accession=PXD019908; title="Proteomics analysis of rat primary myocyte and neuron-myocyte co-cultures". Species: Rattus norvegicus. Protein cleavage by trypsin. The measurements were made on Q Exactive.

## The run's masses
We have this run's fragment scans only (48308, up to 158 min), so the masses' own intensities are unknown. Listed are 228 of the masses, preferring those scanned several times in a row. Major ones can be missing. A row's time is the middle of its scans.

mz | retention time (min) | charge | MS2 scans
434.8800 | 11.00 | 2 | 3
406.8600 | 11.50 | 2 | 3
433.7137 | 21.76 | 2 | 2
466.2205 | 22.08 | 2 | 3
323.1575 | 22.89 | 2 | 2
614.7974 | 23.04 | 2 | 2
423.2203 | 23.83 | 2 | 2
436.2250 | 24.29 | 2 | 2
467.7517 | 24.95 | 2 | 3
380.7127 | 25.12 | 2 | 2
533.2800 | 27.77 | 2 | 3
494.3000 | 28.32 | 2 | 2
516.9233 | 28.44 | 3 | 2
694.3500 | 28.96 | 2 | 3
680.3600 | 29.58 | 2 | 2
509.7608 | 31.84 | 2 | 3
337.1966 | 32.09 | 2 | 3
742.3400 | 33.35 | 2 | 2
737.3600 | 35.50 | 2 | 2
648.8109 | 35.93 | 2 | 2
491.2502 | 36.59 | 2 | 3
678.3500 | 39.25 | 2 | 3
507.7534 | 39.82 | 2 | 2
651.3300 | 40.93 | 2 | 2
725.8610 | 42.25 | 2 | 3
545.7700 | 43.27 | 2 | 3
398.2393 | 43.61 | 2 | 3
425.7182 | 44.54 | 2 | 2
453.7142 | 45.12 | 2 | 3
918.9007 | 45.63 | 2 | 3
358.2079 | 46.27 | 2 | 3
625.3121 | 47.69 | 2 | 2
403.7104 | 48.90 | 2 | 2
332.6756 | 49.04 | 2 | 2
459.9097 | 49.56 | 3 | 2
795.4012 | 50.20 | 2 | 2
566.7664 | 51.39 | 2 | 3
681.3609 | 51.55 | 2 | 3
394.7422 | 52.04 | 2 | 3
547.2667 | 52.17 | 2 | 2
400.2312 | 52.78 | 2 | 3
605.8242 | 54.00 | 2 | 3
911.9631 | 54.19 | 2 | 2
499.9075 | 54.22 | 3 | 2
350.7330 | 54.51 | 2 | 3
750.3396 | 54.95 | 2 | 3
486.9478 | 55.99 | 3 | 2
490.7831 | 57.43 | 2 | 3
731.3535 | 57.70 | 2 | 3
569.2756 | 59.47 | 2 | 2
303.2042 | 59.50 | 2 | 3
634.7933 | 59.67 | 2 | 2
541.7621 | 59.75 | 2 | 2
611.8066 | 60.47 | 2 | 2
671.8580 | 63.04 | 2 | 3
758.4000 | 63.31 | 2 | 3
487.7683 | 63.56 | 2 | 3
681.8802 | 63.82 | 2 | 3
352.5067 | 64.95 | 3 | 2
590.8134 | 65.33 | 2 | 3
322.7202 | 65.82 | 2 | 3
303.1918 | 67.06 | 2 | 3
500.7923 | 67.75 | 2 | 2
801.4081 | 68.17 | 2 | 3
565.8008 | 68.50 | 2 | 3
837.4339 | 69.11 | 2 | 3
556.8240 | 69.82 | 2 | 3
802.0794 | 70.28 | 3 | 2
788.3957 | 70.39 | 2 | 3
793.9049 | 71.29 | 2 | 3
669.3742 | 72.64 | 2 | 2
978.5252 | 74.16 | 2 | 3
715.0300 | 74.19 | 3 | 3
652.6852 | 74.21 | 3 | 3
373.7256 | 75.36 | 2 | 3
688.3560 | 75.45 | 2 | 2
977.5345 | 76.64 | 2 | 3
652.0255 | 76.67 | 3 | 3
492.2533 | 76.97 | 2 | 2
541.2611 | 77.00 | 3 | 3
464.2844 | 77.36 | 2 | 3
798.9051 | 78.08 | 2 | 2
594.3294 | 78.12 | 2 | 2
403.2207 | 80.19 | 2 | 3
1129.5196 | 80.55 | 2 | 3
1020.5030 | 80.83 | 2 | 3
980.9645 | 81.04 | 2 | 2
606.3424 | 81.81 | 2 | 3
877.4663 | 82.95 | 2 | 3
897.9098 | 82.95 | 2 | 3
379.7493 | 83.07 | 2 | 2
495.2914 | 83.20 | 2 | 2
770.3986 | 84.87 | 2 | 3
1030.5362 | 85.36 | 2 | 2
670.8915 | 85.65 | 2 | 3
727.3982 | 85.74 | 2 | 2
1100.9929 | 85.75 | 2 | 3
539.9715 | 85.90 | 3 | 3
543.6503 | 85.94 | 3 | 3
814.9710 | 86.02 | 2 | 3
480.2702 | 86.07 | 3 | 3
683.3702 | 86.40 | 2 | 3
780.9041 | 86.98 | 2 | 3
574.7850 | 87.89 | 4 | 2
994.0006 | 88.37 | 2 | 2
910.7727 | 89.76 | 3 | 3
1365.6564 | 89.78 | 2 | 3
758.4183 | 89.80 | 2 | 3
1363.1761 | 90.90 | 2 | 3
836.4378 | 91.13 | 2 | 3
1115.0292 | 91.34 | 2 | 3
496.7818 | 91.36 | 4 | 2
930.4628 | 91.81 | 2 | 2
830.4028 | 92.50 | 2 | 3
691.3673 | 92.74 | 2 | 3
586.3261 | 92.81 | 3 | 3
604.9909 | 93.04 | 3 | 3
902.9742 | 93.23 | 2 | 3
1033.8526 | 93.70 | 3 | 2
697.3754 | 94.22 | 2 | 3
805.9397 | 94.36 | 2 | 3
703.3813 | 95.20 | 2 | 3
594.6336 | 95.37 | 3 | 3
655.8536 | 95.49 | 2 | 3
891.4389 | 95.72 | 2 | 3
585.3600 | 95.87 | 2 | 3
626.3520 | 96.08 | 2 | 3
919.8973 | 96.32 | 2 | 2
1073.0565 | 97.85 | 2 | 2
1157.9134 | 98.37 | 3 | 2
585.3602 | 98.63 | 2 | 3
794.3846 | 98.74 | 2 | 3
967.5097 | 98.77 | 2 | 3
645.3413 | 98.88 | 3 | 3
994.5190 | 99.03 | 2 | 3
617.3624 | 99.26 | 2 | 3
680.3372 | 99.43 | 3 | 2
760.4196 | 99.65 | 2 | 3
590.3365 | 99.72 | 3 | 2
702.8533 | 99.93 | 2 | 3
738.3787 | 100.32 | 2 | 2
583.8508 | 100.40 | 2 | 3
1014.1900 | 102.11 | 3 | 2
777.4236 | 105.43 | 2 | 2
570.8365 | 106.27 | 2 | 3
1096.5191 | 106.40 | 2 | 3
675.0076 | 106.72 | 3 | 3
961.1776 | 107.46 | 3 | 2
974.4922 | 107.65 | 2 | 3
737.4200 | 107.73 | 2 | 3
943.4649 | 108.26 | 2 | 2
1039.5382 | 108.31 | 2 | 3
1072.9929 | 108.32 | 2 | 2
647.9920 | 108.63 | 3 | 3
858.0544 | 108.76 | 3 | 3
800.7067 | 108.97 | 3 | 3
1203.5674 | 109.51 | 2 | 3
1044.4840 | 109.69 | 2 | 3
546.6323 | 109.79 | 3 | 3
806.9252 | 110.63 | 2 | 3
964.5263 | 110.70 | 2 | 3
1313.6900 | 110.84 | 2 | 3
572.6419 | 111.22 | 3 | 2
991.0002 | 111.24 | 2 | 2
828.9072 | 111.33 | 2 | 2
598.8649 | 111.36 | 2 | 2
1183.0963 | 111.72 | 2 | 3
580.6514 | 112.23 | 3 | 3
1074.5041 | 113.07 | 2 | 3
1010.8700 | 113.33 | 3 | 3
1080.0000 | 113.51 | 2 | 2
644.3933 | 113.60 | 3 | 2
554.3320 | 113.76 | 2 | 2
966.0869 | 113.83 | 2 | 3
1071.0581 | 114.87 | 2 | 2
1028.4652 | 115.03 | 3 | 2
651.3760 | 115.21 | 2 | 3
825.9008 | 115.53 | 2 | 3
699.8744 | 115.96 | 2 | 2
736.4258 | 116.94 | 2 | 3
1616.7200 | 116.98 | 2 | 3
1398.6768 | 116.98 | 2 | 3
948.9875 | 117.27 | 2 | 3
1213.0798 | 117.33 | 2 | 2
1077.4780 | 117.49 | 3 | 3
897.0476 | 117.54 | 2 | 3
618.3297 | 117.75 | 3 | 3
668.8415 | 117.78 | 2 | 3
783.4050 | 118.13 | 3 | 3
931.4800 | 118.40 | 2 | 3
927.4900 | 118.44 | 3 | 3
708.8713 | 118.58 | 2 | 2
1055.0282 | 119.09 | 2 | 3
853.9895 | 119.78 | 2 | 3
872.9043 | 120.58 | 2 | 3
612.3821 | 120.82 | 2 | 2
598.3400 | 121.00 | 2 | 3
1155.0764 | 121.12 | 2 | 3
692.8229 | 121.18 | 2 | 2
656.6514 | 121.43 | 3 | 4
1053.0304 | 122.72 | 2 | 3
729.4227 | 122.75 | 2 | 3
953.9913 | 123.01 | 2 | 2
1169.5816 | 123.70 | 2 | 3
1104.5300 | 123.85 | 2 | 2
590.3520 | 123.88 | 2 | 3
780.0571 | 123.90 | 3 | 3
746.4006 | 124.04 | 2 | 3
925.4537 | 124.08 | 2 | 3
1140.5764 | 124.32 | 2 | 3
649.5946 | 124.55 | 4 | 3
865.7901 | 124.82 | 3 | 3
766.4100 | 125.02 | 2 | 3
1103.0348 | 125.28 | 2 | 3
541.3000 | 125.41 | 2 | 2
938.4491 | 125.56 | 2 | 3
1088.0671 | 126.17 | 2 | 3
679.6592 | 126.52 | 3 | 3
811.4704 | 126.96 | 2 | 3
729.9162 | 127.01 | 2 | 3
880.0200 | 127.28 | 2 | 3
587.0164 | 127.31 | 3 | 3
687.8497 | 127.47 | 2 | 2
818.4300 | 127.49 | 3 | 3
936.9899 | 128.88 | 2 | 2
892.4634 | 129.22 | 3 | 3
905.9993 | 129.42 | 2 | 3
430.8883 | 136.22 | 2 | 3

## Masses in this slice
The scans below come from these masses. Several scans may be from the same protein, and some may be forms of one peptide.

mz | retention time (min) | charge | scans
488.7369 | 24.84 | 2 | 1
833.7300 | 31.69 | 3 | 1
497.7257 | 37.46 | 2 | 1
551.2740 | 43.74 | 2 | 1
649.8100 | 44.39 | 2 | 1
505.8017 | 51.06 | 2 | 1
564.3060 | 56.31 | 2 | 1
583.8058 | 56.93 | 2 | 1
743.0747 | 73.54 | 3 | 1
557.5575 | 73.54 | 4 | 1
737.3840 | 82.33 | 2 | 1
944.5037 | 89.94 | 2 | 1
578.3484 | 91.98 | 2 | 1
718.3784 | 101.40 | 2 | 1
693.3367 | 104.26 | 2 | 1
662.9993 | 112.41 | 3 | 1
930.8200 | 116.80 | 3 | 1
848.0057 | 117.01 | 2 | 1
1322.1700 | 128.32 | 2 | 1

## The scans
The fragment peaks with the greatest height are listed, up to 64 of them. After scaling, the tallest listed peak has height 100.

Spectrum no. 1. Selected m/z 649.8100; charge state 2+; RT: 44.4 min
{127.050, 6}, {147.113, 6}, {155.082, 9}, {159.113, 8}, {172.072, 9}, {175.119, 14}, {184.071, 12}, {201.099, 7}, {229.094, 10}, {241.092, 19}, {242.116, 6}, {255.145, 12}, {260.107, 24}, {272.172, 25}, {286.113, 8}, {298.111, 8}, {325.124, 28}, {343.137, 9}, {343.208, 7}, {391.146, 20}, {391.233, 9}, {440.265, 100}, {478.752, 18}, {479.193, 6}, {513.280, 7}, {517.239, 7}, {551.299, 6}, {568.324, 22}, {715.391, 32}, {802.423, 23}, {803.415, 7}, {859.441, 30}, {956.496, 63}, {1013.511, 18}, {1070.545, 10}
Peak identities: 155.082 int. GP; 172.072 b(3); 175.119 y(1); 201.099 a(4); 229.094 b(4); 242.116 int. PGS; 255.145 y(2)-17; 272.172 y(2); 286.113 b(5); 325.124 b(6)-18; 343.137 b(6); 343.208 y(3); 440.265 y(4); 478.752 y(9)^2; 479.193 b(8)-18; 517.239 int. PGSFQ; 551.299 y(5)-17; 568.324 y(5); 715.391 y(6); 802.423 y(7); 859.441 y(8); 956.496 y(9); 1013.511 y(10); 1070.545 y(11)
Possible identities:
1. GGGGGGPGSFQPAPR 90%
Protein: a variant or close relative of Transcriptional regulator protein Pur-beta (Purb, Q68A21)

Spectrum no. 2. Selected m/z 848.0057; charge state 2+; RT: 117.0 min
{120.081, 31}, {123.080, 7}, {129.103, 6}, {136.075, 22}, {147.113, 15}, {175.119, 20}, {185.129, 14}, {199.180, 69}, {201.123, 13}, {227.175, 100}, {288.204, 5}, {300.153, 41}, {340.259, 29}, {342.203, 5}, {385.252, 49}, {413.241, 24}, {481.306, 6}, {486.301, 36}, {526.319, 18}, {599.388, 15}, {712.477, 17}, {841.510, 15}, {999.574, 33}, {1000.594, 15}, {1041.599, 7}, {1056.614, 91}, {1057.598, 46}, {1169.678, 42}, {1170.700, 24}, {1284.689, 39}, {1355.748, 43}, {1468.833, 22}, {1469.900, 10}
Peak identities: 175.119 y(1); 185.129 int. LA; 199.180 a(2); 227.175 b(2); 288.204 y(2); 300.153 int. LAD; 340.259 b(3); 385.252 y(3); 413.241 int. LLAD; 486.301 y(4); 526.319 b(5); 599.388 y(5); 712.477 y(6); 841.510 y(7); 999.574 y(9); 1056.614 y(10); 1169.678 y(11); 1355.748 y(13); 1468.833 y(14)
Possible identities:
1. LLLADLGGTELLTPLR 99%
Protein: a variant or close relative of von Willebrand factor A domain-containing protein 5A (Vwa5a, Q75WE7)

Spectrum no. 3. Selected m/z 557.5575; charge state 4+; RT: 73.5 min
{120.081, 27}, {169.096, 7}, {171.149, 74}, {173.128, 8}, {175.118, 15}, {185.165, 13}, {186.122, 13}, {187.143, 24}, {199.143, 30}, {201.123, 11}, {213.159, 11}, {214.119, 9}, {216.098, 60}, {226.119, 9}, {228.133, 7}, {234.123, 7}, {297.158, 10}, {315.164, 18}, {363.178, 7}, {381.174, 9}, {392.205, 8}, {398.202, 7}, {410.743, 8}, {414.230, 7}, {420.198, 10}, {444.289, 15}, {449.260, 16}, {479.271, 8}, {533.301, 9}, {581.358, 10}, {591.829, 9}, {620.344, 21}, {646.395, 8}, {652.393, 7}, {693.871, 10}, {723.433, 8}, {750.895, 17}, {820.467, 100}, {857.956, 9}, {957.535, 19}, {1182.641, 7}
Peak identities: 120.081 Imm-F; 169.096 int. PA; 171.149 a(2); 173.128 int. VT-28; 175.118 y(1); 185.165 int. VL-28; 186.122 int. NV-28; 199.143 b(2); 201.123 int. VT; 213.159 int. VL; 214.119 int. NV; 216.098 int. TN; 226.119 int. PQ; 228.133 int. LN; 315.164 int. VTN; 363.178 int. PQH; 410.743 y(8)^2; 414.230 b(4); 420.198 int. GPQH; 444.289 y(4); 479.271 y(9)^2; 581.358 y(5); 591.829 y(11)^2; 620.344 y(12)^2; 652.393 y(6); 693.871 y(13)^2; 723.433 y(7); 750.895 y(14)^2; 820.467 y(8); 857.956 y(16)^2; 957.535 y(9); 1182.641 y(11)
Possible identities:
1. VVTNVTLNFGPQHPAAHGVLR 99%
Protein: NADH dehydrogenase [ubiquinone] iron-sulfur protein 2, mitochondrial (Ndufs2, Q641Y2)

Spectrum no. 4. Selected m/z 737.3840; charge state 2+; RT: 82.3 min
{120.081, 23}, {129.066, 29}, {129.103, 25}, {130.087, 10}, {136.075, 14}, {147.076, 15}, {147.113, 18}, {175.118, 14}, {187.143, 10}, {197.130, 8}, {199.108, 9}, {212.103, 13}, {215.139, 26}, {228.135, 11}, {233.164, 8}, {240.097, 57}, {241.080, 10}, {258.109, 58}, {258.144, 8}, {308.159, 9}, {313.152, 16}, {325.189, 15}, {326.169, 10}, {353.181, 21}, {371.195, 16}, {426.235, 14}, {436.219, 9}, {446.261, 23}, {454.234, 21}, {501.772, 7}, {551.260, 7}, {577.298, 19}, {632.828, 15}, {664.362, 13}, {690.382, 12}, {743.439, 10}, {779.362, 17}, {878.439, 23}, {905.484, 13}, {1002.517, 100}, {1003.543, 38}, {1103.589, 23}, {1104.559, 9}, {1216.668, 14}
Peak identities: 129.103 y(1)-18; 130.087 y(1)-17; 147.113 y(1); 187.143 int. LT-28; 197.130 int. LT-18; 199.108 int. TP; 215.139 int. LT; 240.097 b(2)-18; 241.080 b(2)-17; 258.109 b(2); 258.144 y(2)-18; 313.152 int. PSQ; 353.181 b(3)-18; 371.195 b(3); 426.235 int. PSQL; 446.261 y(4); 454.234 b(4)-18; 501.772 y(9)^2; 577.298 y(5); 664.362 y(12)-17^2; 690.382 y(6); 905.484 y(8); 1002.517 y(9); 1103.589 y(10); 1216.668 y(11)
Possible identities:
1. EQLTPSQLMGLEK 99%
Protein: Transcription factor A, mitochondrial (Tfam, Q91ZW1)

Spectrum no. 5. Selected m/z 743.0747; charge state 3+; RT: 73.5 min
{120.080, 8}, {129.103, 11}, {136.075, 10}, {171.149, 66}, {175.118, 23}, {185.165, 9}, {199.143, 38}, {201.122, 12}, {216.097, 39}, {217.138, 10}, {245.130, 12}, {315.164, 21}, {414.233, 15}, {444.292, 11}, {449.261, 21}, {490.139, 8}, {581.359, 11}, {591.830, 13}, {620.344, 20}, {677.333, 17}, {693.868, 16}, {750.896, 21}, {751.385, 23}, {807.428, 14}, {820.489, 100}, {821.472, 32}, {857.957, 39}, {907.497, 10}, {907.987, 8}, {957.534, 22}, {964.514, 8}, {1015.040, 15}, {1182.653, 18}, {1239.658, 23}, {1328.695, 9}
The same neutral mass as scan 3, in a different charge state and at about the same time. Recurring here: that scan's y(5), y(9), y(11), y(11)^2, y(12)^2, y(13)^2, y(14)^2 and y(16)^2.
Peak identities: 120.080 Imm-F; 171.149 a(2); 175.118 y(1); 199.143 b(2); 201.122 int. VT; 216.097 int. TN; 315.164 int. VTN; 414.233 b(4); 444.292 y(4); 581.359 y(5); 591.830 y(11)^2; 620.344 y(12)^2; 693.868 y(13)^2; 750.896 y(14)^2; 807.428 y(15)^2; 820.489 y(8); 857.957 y(16)^2; 907.497 y(17)^2; 957.534 y(9); 964.514 y(18)^2; 1015.040 y(19)^2; 1182.653 y(11); 1239.658 y(12)
Possible identities:
1. VVTNVTLNFGPQHPAAHGVLR 99%
Protein: NADH dehydrogenase [ubiquinone] iron-sulfur protein 2, mitochondrial (Ndufs2, Q641Y2)

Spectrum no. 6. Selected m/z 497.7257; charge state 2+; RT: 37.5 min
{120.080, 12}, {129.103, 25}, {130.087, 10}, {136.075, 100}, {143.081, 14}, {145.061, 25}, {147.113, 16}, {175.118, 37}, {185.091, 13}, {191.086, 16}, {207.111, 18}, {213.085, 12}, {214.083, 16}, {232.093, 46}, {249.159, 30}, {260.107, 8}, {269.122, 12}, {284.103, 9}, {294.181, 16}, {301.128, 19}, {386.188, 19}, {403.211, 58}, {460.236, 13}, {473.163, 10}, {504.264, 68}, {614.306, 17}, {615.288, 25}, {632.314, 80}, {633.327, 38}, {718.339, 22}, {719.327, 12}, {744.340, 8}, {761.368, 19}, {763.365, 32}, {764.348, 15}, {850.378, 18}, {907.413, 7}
Peak identities: 145.061 b(2); 175.118 y(1); 214.083 b(3)-18; 232.093 b(3); 260.107 int. MQ; 386.188 y(3)-17; 403.211 y(3); 504.264 y(4); 614.306 y(5)-18; 615.288 y(5)-17; 632.314 y(5); 763.365 y(6); 850.378 y(7); 907.413 y(8)
Possible identities:
1. SGSMQTPMR 99%
Protein: von Willebrand factor A domain-containing protein 5A (Vwa5a, Q75WE7)

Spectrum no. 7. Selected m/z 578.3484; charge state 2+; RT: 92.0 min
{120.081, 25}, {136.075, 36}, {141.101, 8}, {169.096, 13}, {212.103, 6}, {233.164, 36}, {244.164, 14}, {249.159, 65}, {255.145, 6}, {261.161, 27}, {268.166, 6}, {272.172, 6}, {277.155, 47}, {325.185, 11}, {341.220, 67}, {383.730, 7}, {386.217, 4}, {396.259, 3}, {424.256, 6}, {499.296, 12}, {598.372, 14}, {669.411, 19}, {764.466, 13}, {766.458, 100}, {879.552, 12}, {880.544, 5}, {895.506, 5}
Peak identities: 136.075 Imm-Y; 141.101 int. PA-28; 169.096 int. PA; 212.103 int. NP; 249.159 a(2); 255.145 y(2)-17; 268.166 int. PAV; 272.172 y(2); 277.155 b(2); 383.730 y(7)^2; 386.217 y(3); 424.256 int. VLNP; 499.296 y(4); 598.372 y(5); 669.411 y(6); 766.458 y(7); 879.552 y(8)
Possible identities:
1. YLLPAVLNPR 99%
Protein: von Willebrand factor A domain-containing protein 5A (Vwa5a, Q75WE7)

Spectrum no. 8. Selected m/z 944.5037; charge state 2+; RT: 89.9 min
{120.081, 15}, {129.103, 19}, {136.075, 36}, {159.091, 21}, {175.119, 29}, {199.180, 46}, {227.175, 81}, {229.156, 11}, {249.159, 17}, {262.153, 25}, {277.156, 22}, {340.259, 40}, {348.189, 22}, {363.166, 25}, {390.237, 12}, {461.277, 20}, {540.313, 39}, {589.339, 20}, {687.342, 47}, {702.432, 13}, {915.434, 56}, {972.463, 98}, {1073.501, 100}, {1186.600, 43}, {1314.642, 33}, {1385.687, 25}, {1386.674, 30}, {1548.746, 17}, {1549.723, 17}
Peak identities: 136.075 Imm-Y; 175.119 y(1); 199.180 a(2); 227.175 b(2); 249.159 int. IY-28; 262.153 y(2); 277.156 int. IY; 340.259 b(3); 348.189 int. IYA; 363.166 int. YAQ; 390.237 int. IIY; 461.277 int. IIYA; 687.342 y(6); 915.434 y(8); 972.463 y(9); 1073.501 y(10); 1186.600 y(11); 1314.642 y(12); 1385.687 y(13); 1548.746 y(14)
Possible identities:
1. LIIYAQLTGPMPQAESR 99%
Protein: von Willebrand factor A domain-containing protein 5A (Vwa5a, Q75WE7)

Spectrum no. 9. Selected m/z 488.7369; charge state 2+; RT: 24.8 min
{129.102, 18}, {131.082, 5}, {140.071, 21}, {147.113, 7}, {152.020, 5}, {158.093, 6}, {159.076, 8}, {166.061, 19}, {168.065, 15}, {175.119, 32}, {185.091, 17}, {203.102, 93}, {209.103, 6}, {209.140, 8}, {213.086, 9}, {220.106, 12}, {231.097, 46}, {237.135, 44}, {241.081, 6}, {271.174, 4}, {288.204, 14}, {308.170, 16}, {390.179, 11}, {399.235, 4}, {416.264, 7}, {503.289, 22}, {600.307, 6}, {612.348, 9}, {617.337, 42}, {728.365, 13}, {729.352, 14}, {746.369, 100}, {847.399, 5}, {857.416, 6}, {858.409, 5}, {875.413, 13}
Peak identities: 158.093 y(1)-17; 175.119 y(1); 203.102 a(2); 213.086 b(2)-18; 231.097 b(2); 271.174 y(2)-17; 288.204 y(2); 399.235 y(3)-17; 416.264 y(3); 503.289 y(4); 600.307 y(5)-17; 617.337 y(5); 728.365 y(6)-18; 729.352 y(6)-17; 746.369 y(6); 857.416 y(7)-18; 858.409 y(7)-17; 875.413 y(7)
Possible identities:
1. TEENSQLR 99%
Protein: von Willebrand factor A domain-containing protein 5A (Vwa5a, Q75WE7)

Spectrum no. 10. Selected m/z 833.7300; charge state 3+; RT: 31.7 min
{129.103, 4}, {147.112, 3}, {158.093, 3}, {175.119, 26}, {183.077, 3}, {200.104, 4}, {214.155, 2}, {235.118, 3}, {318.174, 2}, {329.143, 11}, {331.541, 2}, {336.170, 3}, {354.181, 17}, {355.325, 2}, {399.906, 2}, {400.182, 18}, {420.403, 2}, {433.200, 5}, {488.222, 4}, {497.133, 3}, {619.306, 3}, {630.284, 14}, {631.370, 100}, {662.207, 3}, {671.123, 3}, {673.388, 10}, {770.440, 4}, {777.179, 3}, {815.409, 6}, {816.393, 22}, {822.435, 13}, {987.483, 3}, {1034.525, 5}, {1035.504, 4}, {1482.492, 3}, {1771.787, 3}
Peak identities: -
Possible identities: no confident match

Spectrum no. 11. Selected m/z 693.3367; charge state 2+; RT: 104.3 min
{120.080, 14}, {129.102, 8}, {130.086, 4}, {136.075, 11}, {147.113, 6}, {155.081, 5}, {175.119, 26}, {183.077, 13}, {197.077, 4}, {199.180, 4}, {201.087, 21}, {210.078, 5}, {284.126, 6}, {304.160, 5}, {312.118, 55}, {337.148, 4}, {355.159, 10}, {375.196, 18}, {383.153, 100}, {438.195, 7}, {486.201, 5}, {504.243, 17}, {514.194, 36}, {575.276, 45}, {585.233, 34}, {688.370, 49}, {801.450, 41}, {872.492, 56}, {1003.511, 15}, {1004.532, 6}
Peak identities: 155.081 a(2); 175.119 y(1); 183.077 b(2); 201.087 int. AE; 284.126 a(3); 304.160 y(2); 312.118 b(3); 355.159 a(4); 375.196 y(3); 383.153 b(4); 486.201 a(5); 504.243 y(4); 514.194 b(5); 575.276 y(5); 585.233 b(6); 688.370 y(6); 801.450 y(7); 872.492 y(8); 1003.511 y(9)
Possible identities:
1. (pyro)-QAEAMALLAEAER 99%
Protein: Alpha-soluble NSF attachment protein (Napa, P54921)

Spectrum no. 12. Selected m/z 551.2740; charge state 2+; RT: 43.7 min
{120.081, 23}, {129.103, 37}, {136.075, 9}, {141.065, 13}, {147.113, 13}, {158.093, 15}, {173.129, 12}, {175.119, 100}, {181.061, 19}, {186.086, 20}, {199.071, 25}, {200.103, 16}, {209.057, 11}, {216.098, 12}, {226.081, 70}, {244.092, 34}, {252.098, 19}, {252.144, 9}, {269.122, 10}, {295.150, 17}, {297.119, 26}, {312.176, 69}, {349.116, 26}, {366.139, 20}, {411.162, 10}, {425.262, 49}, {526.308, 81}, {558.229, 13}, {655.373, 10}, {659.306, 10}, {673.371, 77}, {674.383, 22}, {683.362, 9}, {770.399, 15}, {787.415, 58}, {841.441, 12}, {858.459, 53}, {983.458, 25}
Peak identities: 120.081 Imm-F; 158.093 y(1)-17; 175.119 y(1); 186.086 int. NA; 216.098 a(2); 226.081 b(2)-18; 244.092 b(2); 295.150 y(2)-17; 297.119 b(3)-18; 312.176 y(2); 411.162 b(4)-18; 425.262 y(3); 526.308 y(4); 558.229 b(5)-18; 655.373 y(5)-18; 673.371 y(5); 770.399 y(6)-17; 787.415 y(6); 841.441 y(7)-17; 858.459 y(7)
Possible identities:
1. ENANFTIHR 99%
Protein: von Willebrand factor A domain-containing protein 5A (Vwa5a, Q75WE7)

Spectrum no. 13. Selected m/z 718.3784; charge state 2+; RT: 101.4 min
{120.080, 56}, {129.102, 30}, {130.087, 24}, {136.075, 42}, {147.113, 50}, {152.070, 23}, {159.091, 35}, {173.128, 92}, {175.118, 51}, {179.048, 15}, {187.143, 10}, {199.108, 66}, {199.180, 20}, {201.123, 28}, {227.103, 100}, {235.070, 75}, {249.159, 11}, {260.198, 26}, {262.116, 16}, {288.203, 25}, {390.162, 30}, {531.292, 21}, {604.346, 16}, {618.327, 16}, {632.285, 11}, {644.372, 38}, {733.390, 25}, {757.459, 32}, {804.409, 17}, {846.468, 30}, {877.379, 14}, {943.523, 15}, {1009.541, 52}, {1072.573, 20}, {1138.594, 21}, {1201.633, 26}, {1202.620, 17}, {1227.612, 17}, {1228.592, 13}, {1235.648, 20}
Peak identities: 129.102 y(1)-18; 130.087 y(1)-17; 136.075 Imm-Y; 147.113 y(1); 173.128 a(2); 201.123 b(2); 260.198 y(2); 604.346 y(5); 618.327 y(10)^2; 733.390 y(6); 846.468 y(7); 1009.541 y(8); 1138.594 y(9); 1235.648 y(10)
Possible identities:
1. SLPEYLENMVIK 99%
Protein: THO complex subunit 1 (Thoc1, A0ABK0LAE4)

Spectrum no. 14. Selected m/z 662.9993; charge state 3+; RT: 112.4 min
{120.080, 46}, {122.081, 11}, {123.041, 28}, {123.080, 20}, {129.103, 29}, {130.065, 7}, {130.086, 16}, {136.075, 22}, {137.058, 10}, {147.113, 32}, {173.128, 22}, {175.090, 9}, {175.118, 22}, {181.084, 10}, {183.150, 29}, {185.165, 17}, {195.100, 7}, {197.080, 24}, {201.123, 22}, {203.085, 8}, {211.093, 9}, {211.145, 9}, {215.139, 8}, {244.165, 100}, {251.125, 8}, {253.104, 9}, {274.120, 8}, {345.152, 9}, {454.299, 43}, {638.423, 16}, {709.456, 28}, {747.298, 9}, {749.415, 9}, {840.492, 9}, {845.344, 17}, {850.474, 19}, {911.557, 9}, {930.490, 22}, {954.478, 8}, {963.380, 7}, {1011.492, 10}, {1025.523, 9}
Peak identities: 129.103 y(1)-18; 130.086 y(1)-17; 147.113 y(1); 244.165 y(2); 274.120 int. AMA; 454.299 y(4); 638.423 y(6); 709.456 y(7); 747.298 b(7); 840.492 y(8); 963.380 b(9)
Possible identities:
1. GTDEC(cam)AIESIAMAAIPIPK 90%
Protein: Dipeptidyl peptidase 1 (Ctsc, P80067)

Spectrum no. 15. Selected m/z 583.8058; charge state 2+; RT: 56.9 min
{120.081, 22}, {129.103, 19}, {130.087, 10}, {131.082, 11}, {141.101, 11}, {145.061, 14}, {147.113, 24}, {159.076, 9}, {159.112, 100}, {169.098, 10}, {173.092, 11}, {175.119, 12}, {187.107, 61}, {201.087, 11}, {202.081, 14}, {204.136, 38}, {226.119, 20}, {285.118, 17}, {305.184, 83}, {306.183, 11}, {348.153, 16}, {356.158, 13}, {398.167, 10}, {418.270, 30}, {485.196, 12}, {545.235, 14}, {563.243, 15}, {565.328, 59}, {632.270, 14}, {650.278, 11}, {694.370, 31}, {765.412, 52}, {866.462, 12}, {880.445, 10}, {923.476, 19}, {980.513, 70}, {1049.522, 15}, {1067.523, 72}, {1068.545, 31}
Peak identities: 120.081 Imm-F; 129.103 y(1)-18; 130.087 y(1)-17; 131.082 int. GT-28; 145.061 int. SG; 147.113 y(1); 159.076 int. GT; 159.112 a(2); 169.098 b(2)-18; 173.092 int. TA; 187.107 b(2); 201.087 int. AE; 202.081 int. SGG; 204.136 y(2); 226.119 b(3)-18; 305.184 y(3); 348.153 int. AEF; 418.270 y(4); 565.328 y(5); 694.370 y(6); 765.412 y(7); 866.462 y(8); 923.476 y(9); 980.513 y(10); 1049.522 y(11)-18; 1067.523 y(11)
Possible identities:
1. VSGGTAEFITGK 99%
Protein: von Willebrand factor A domain-containing protein 5A (Vwa5a, Q75WE7)

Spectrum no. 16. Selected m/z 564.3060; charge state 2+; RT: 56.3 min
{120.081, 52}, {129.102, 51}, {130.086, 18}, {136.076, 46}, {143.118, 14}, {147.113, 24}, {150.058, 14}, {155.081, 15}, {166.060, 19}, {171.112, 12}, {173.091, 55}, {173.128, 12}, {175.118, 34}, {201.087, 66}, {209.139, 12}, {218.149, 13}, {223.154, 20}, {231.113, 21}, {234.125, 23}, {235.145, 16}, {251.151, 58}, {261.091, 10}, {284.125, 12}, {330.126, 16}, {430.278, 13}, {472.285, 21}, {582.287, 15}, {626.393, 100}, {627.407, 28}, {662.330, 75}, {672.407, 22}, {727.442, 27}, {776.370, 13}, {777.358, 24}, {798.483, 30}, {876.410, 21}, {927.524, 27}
Peak identities: 173.091 a(2); 175.118 y(1); 201.087 b(2); 330.126 b(3); 430.278 y(4); 626.393 y(6); 727.442 y(7); 798.483 y(8); 927.524 y(9)
Possible identities:
1. AEEATPVAALR 99%
Protein: Erythrocyte membrane protein band 4.1-like 3 (Epb41l3, A6KF70)

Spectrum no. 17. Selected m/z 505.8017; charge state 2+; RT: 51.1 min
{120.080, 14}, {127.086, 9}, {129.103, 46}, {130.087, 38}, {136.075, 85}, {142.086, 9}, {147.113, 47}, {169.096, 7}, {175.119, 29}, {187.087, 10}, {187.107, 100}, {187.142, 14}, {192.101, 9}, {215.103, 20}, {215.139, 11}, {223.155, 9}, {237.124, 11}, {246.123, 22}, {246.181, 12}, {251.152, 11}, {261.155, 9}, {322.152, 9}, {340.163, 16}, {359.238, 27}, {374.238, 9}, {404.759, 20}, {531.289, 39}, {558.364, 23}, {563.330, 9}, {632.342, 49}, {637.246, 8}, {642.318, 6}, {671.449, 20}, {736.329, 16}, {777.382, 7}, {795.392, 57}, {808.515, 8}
Peak identities: 129.103 y(1)-18; 130.087 y(1)-17; 147.113 y(1); 246.181 y(2); 322.152 b(3)-18; 340.163 b(3); 374.238 y(4); 404.759 y(8)^2; 558.364 y(6); 671.449 y(7); 808.515 y(8)
Possible identities:
1. TTHLALGAVK 99%
Protein: Integrin subunit alpha 9 (Itga9, D3ZN51)

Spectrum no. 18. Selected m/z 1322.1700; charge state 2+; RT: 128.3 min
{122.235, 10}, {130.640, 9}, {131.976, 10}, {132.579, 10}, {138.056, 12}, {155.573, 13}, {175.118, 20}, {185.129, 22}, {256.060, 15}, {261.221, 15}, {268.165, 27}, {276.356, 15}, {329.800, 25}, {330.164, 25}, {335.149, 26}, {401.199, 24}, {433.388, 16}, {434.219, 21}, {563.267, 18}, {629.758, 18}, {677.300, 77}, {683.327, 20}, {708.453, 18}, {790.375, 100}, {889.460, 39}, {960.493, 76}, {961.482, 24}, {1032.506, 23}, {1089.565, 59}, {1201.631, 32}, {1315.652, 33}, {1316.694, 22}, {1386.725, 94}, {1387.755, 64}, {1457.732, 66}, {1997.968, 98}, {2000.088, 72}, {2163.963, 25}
Peak identities: 175.118 y(1); 185.129 b(2); 268.165 b(3)-18; 330.164 int. TLD; 335.149 y(2); 401.199 int. ATLD; 434.219 y(3); 563.267 y(4); 677.300 y(5); 790.375 y(6); 889.460 y(7); 960.493 y(8); 1201.631 y(10); 1386.725 y(12); 1457.732 y(13); 1997.968 y(18)
Possible identities:
1. IATLDMPSDQLAANLQAVINEVC(cam)R with an M+1 precursor 98%
Protein: Large ribosomal subunit protein uL1m (Mrpl1, D3ZFE9)

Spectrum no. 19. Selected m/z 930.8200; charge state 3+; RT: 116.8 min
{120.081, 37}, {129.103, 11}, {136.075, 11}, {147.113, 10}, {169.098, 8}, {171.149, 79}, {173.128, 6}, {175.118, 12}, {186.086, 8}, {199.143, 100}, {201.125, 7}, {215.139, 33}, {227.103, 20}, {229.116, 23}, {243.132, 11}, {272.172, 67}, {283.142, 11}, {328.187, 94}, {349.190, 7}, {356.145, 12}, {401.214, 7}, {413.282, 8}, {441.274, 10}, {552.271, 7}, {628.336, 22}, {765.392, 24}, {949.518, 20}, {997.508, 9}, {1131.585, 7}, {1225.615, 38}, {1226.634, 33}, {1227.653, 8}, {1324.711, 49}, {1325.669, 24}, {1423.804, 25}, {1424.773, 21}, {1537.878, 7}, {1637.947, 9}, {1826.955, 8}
Peak identities: 120.081 Imm-F; 171.149 a(2); 175.118 y(1); 186.086 int. AN; 199.143 b(2); 215.139 int. TL; 227.103 int. PE; 229.116 int. VE; 243.132 int. EI; 272.172 y(2); 328.187 b(3); 356.145 int. PEE; 401.214 y(3); 441.274 b(4); 628.336 y(5); 765.392 y(6); 949.518 y(8); 1225.615 y(10); 1324.711 y(11)
Possible identities:
1. VVEIANGNPEETLVVFEALHNLEPR with an M+1 precursor 70%
2. VVEIAN(deam)GNPEETLVVFEALHNLEPR 15%
Either deamidation, or the instrument picked a heavier isotope.
Protein: Integrin subunit alpha 9 (Itga9, D3ZN51)

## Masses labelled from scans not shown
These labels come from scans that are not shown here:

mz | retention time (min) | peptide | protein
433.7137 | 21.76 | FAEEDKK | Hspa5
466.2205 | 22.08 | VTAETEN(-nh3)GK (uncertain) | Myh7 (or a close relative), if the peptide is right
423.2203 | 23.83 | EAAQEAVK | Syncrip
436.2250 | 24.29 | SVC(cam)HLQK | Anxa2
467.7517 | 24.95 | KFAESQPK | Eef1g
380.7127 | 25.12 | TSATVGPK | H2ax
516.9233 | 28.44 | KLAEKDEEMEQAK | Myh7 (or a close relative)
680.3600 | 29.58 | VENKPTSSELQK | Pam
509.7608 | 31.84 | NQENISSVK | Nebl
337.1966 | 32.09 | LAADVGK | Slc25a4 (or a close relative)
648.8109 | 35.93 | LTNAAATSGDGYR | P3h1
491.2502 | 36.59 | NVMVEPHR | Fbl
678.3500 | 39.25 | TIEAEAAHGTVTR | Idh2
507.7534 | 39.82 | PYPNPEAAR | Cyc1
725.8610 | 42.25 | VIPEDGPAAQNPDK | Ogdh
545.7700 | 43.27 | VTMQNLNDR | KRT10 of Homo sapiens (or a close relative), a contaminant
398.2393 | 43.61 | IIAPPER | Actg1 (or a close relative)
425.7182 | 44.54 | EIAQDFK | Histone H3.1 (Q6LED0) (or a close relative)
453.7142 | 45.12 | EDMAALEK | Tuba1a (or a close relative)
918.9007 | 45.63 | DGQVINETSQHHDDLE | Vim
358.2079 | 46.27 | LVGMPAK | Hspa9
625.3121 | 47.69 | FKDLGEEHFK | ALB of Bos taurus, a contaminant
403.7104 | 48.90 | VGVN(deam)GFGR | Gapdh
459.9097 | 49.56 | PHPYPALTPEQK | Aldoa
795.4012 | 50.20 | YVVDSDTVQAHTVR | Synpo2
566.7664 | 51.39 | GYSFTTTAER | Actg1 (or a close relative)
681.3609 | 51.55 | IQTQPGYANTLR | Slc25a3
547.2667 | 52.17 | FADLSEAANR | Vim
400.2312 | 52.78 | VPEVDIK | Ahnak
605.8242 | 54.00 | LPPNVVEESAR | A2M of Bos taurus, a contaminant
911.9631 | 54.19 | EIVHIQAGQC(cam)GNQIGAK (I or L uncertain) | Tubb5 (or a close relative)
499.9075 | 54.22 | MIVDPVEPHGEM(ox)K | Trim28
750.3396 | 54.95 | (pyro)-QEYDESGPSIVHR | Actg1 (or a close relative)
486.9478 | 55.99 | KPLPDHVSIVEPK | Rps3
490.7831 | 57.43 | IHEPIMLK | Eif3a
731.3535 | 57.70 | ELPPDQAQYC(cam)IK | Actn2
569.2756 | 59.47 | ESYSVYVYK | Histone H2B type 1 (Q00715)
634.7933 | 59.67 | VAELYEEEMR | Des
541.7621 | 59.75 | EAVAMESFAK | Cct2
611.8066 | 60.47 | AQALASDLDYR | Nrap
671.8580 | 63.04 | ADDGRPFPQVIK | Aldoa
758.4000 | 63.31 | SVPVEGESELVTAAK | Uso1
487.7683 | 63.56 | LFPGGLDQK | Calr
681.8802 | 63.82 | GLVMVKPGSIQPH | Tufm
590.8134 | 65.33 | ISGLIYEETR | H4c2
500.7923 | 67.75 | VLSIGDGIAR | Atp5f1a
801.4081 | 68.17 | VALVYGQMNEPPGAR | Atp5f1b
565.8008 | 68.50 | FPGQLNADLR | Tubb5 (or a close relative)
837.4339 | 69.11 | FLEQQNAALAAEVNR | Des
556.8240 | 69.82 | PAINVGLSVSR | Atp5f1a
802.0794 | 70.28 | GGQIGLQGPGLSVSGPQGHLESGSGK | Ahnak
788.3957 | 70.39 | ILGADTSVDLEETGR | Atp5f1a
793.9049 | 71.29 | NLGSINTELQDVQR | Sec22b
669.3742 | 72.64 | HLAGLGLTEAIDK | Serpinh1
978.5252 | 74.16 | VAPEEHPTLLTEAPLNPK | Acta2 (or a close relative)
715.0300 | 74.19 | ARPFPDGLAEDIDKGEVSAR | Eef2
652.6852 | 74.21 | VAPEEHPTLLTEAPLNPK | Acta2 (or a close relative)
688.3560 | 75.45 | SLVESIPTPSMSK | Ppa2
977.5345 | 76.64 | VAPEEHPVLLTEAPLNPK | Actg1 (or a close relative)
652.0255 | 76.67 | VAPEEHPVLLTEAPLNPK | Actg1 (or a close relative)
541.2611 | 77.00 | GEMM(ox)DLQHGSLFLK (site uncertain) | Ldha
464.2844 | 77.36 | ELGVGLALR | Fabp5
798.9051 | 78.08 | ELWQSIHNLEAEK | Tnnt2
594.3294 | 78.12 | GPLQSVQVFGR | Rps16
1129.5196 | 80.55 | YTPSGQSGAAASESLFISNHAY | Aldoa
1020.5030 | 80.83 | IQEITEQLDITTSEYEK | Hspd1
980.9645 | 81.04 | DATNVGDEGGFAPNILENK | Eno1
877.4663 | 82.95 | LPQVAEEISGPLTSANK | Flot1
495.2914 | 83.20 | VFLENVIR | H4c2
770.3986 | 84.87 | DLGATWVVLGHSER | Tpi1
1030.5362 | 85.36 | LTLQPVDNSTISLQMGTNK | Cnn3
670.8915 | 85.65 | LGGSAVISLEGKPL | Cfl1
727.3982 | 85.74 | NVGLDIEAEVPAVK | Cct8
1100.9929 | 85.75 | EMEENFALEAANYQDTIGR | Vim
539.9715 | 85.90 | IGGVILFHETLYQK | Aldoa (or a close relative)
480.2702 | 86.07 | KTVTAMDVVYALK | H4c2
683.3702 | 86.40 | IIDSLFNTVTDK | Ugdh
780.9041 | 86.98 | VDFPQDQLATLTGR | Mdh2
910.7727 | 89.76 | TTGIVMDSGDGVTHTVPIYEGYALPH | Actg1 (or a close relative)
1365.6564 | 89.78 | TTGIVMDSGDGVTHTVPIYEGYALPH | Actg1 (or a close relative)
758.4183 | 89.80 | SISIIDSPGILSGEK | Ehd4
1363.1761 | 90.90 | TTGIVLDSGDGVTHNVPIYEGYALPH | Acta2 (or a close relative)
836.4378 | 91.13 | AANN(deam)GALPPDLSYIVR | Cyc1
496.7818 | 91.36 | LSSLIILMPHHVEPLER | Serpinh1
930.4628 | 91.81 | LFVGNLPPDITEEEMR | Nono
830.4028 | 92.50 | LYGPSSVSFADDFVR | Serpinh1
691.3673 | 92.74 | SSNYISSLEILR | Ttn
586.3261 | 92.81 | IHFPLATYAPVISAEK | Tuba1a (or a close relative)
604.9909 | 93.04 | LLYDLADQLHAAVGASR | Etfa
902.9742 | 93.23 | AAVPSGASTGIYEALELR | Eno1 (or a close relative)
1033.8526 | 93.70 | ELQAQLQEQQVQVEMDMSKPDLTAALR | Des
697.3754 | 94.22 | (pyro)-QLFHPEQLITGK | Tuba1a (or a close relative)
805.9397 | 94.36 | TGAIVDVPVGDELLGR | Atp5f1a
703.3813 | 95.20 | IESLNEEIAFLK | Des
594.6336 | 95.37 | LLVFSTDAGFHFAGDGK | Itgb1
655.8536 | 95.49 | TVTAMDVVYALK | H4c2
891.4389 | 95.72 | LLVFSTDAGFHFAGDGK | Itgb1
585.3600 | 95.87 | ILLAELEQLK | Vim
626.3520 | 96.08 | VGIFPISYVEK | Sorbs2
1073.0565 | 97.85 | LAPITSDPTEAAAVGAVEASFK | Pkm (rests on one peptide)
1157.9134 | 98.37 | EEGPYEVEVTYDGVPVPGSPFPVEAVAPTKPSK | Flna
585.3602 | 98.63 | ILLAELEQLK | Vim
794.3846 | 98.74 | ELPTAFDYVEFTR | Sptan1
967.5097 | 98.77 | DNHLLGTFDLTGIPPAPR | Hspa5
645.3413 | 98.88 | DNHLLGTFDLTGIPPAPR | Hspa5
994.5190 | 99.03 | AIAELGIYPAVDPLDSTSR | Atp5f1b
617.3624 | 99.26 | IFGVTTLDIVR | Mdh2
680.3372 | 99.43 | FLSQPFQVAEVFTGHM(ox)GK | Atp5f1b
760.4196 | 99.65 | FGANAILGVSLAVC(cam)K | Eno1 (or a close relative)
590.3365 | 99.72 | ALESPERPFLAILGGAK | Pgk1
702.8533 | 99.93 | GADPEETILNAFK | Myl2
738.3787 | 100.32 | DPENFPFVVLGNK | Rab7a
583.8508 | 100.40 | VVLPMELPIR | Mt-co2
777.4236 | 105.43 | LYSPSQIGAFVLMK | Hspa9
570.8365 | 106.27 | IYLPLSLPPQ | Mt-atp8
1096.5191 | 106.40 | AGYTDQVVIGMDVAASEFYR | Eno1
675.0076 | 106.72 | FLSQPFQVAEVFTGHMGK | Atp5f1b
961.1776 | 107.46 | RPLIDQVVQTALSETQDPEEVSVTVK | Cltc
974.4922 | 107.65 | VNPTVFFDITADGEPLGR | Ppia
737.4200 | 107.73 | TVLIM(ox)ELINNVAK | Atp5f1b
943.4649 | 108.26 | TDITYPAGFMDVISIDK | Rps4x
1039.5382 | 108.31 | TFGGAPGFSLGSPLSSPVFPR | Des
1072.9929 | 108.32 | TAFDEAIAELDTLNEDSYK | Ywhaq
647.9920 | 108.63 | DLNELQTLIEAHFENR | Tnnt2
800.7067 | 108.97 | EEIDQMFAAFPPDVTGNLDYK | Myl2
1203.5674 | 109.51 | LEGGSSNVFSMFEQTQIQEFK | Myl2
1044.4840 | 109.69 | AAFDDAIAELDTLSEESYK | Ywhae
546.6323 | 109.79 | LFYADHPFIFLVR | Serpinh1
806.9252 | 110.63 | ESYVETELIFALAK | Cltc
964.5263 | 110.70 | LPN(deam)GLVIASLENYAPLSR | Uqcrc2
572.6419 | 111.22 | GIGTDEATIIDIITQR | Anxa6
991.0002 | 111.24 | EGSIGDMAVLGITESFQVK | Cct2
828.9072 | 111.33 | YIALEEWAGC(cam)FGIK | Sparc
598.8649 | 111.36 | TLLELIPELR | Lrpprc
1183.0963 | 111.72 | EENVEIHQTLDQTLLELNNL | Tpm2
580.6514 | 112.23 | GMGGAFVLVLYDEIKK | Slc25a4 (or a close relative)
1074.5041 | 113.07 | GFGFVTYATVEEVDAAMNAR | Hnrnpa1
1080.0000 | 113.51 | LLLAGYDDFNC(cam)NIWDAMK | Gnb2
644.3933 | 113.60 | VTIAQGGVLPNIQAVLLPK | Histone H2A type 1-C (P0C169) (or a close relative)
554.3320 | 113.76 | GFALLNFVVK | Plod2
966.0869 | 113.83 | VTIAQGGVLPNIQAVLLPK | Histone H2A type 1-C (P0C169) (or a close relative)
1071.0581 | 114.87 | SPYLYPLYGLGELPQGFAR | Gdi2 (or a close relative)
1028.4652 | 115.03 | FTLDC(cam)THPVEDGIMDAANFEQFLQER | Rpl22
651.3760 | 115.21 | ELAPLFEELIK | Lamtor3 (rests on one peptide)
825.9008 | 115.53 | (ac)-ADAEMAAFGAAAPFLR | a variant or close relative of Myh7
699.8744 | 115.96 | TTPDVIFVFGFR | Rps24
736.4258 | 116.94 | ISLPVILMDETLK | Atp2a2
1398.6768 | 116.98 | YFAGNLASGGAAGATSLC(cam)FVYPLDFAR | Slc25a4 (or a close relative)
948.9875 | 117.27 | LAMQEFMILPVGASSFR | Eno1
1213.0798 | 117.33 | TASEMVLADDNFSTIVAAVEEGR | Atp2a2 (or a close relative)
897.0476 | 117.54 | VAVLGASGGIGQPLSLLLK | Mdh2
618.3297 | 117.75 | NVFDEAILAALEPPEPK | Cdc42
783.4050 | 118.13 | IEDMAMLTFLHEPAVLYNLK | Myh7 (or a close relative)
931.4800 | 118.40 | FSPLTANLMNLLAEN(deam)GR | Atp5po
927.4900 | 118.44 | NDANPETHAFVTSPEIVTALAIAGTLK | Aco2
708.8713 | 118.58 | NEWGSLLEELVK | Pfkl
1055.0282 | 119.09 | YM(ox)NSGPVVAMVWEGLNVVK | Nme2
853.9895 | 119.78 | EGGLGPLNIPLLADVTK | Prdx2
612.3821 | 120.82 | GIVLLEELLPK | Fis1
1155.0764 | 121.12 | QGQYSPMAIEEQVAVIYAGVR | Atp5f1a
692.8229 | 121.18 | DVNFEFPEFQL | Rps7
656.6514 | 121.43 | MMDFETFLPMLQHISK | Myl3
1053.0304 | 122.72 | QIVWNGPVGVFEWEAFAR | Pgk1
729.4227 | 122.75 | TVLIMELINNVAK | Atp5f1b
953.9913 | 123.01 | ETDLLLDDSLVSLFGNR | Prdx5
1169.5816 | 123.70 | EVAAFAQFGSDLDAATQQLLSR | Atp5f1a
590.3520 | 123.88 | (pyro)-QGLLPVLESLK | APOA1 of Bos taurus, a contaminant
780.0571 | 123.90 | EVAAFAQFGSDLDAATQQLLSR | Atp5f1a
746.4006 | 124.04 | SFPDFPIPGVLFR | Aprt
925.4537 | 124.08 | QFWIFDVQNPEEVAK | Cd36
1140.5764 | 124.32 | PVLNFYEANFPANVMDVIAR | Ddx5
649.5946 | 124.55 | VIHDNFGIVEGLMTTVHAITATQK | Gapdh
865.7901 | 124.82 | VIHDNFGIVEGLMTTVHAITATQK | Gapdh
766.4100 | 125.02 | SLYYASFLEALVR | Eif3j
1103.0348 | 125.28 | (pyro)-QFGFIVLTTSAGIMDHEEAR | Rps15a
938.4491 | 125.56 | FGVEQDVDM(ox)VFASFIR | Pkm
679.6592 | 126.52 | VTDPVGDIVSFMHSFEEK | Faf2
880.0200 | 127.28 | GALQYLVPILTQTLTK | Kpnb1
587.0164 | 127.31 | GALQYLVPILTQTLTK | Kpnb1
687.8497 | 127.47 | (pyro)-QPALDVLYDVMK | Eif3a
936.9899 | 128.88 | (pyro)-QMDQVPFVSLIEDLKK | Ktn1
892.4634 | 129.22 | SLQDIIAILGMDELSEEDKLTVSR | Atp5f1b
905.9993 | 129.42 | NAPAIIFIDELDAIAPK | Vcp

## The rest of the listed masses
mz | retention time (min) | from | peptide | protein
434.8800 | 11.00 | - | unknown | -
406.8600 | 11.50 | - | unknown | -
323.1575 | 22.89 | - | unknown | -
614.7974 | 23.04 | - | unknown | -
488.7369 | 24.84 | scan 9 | TEENSQLR | Vwa5a
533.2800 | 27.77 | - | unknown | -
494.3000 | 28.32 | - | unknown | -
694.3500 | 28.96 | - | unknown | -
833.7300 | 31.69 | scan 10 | unknown | -
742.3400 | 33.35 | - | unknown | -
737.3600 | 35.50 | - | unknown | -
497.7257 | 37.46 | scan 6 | SGSMQTPMR | Vwa5a
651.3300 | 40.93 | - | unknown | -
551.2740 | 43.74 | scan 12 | ENANFTIHR | Vwa5a
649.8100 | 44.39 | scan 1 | GGGGGGPGSFQPAPR | a variant or close relative of Purb
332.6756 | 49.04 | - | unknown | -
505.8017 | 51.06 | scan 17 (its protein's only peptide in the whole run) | TTHLALGAVK | Itga9 (rests on one peptide)
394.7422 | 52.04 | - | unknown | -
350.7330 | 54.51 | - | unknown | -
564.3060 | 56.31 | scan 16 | AEEATPVAALR | Epb41l3
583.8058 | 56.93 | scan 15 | VSGGTAEFITGK | Vwa5a
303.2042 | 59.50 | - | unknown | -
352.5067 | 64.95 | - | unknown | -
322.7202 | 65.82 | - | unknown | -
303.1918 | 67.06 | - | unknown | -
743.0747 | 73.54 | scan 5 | VVTNVTLNFGPQHPAAHGVLR | Ndufs2
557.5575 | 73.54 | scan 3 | VVTNVTLNFGPQHPAAHGVLR | Ndufs2
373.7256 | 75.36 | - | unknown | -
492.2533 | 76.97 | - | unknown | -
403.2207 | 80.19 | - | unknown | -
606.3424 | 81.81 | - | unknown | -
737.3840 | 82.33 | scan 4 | EQLTPSQLMGLEK | Tfam
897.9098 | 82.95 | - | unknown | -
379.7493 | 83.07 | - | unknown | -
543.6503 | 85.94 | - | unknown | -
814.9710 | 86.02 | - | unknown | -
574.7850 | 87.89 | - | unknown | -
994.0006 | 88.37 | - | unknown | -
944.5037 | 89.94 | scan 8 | LIIYAQLTGPMPQAESR | Vwa5a
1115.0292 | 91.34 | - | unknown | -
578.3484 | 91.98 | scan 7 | YLLPAVLNPR | Vwa5a
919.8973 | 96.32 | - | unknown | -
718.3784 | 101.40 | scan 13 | SLPEYLENMVIK | Thoc1
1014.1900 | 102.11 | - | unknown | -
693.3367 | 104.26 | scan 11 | (pyro)-QAEAMALLAEAER | Napa
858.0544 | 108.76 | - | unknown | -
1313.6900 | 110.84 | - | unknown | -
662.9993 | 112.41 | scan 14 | GTDEC(cam)AIESIAMAAIPIPK | Ctsc
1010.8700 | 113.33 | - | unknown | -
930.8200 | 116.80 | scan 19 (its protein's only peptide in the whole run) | VVEIANGNPEETLVVFEALHNLEPR with an M+1 precursor (uncertain) | Itga9 (rests on one peptide)
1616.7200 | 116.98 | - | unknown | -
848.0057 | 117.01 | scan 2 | LLLADLGGTELLTPLR | a variant or close relative of Vwa5a
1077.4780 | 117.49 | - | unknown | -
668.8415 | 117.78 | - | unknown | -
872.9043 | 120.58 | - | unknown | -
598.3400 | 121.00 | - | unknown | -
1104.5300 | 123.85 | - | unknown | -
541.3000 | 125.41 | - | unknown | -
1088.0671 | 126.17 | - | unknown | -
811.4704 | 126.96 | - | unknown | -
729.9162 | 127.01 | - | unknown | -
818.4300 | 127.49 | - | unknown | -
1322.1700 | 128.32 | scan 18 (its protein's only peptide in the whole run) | IATLDMPSDQLAANLQAVINEVC(cam)R with an M+1 precursor | Mrpl1 (rests on one peptide)
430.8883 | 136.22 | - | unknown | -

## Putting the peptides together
- Scans 2, 6, 7, 8, 9, 12 and 15: 7 peptides of von Willebrand factor A domain-containing protein 5A (Vwa5a, Q75WE7) or of its close relatives.
- Scans 17 and 19: 2 peptides of Integrin subunit alpha 9 (Itga9, D3ZN51). These scans cover residues 765-774 and 1072-1096 of its 1156 residues.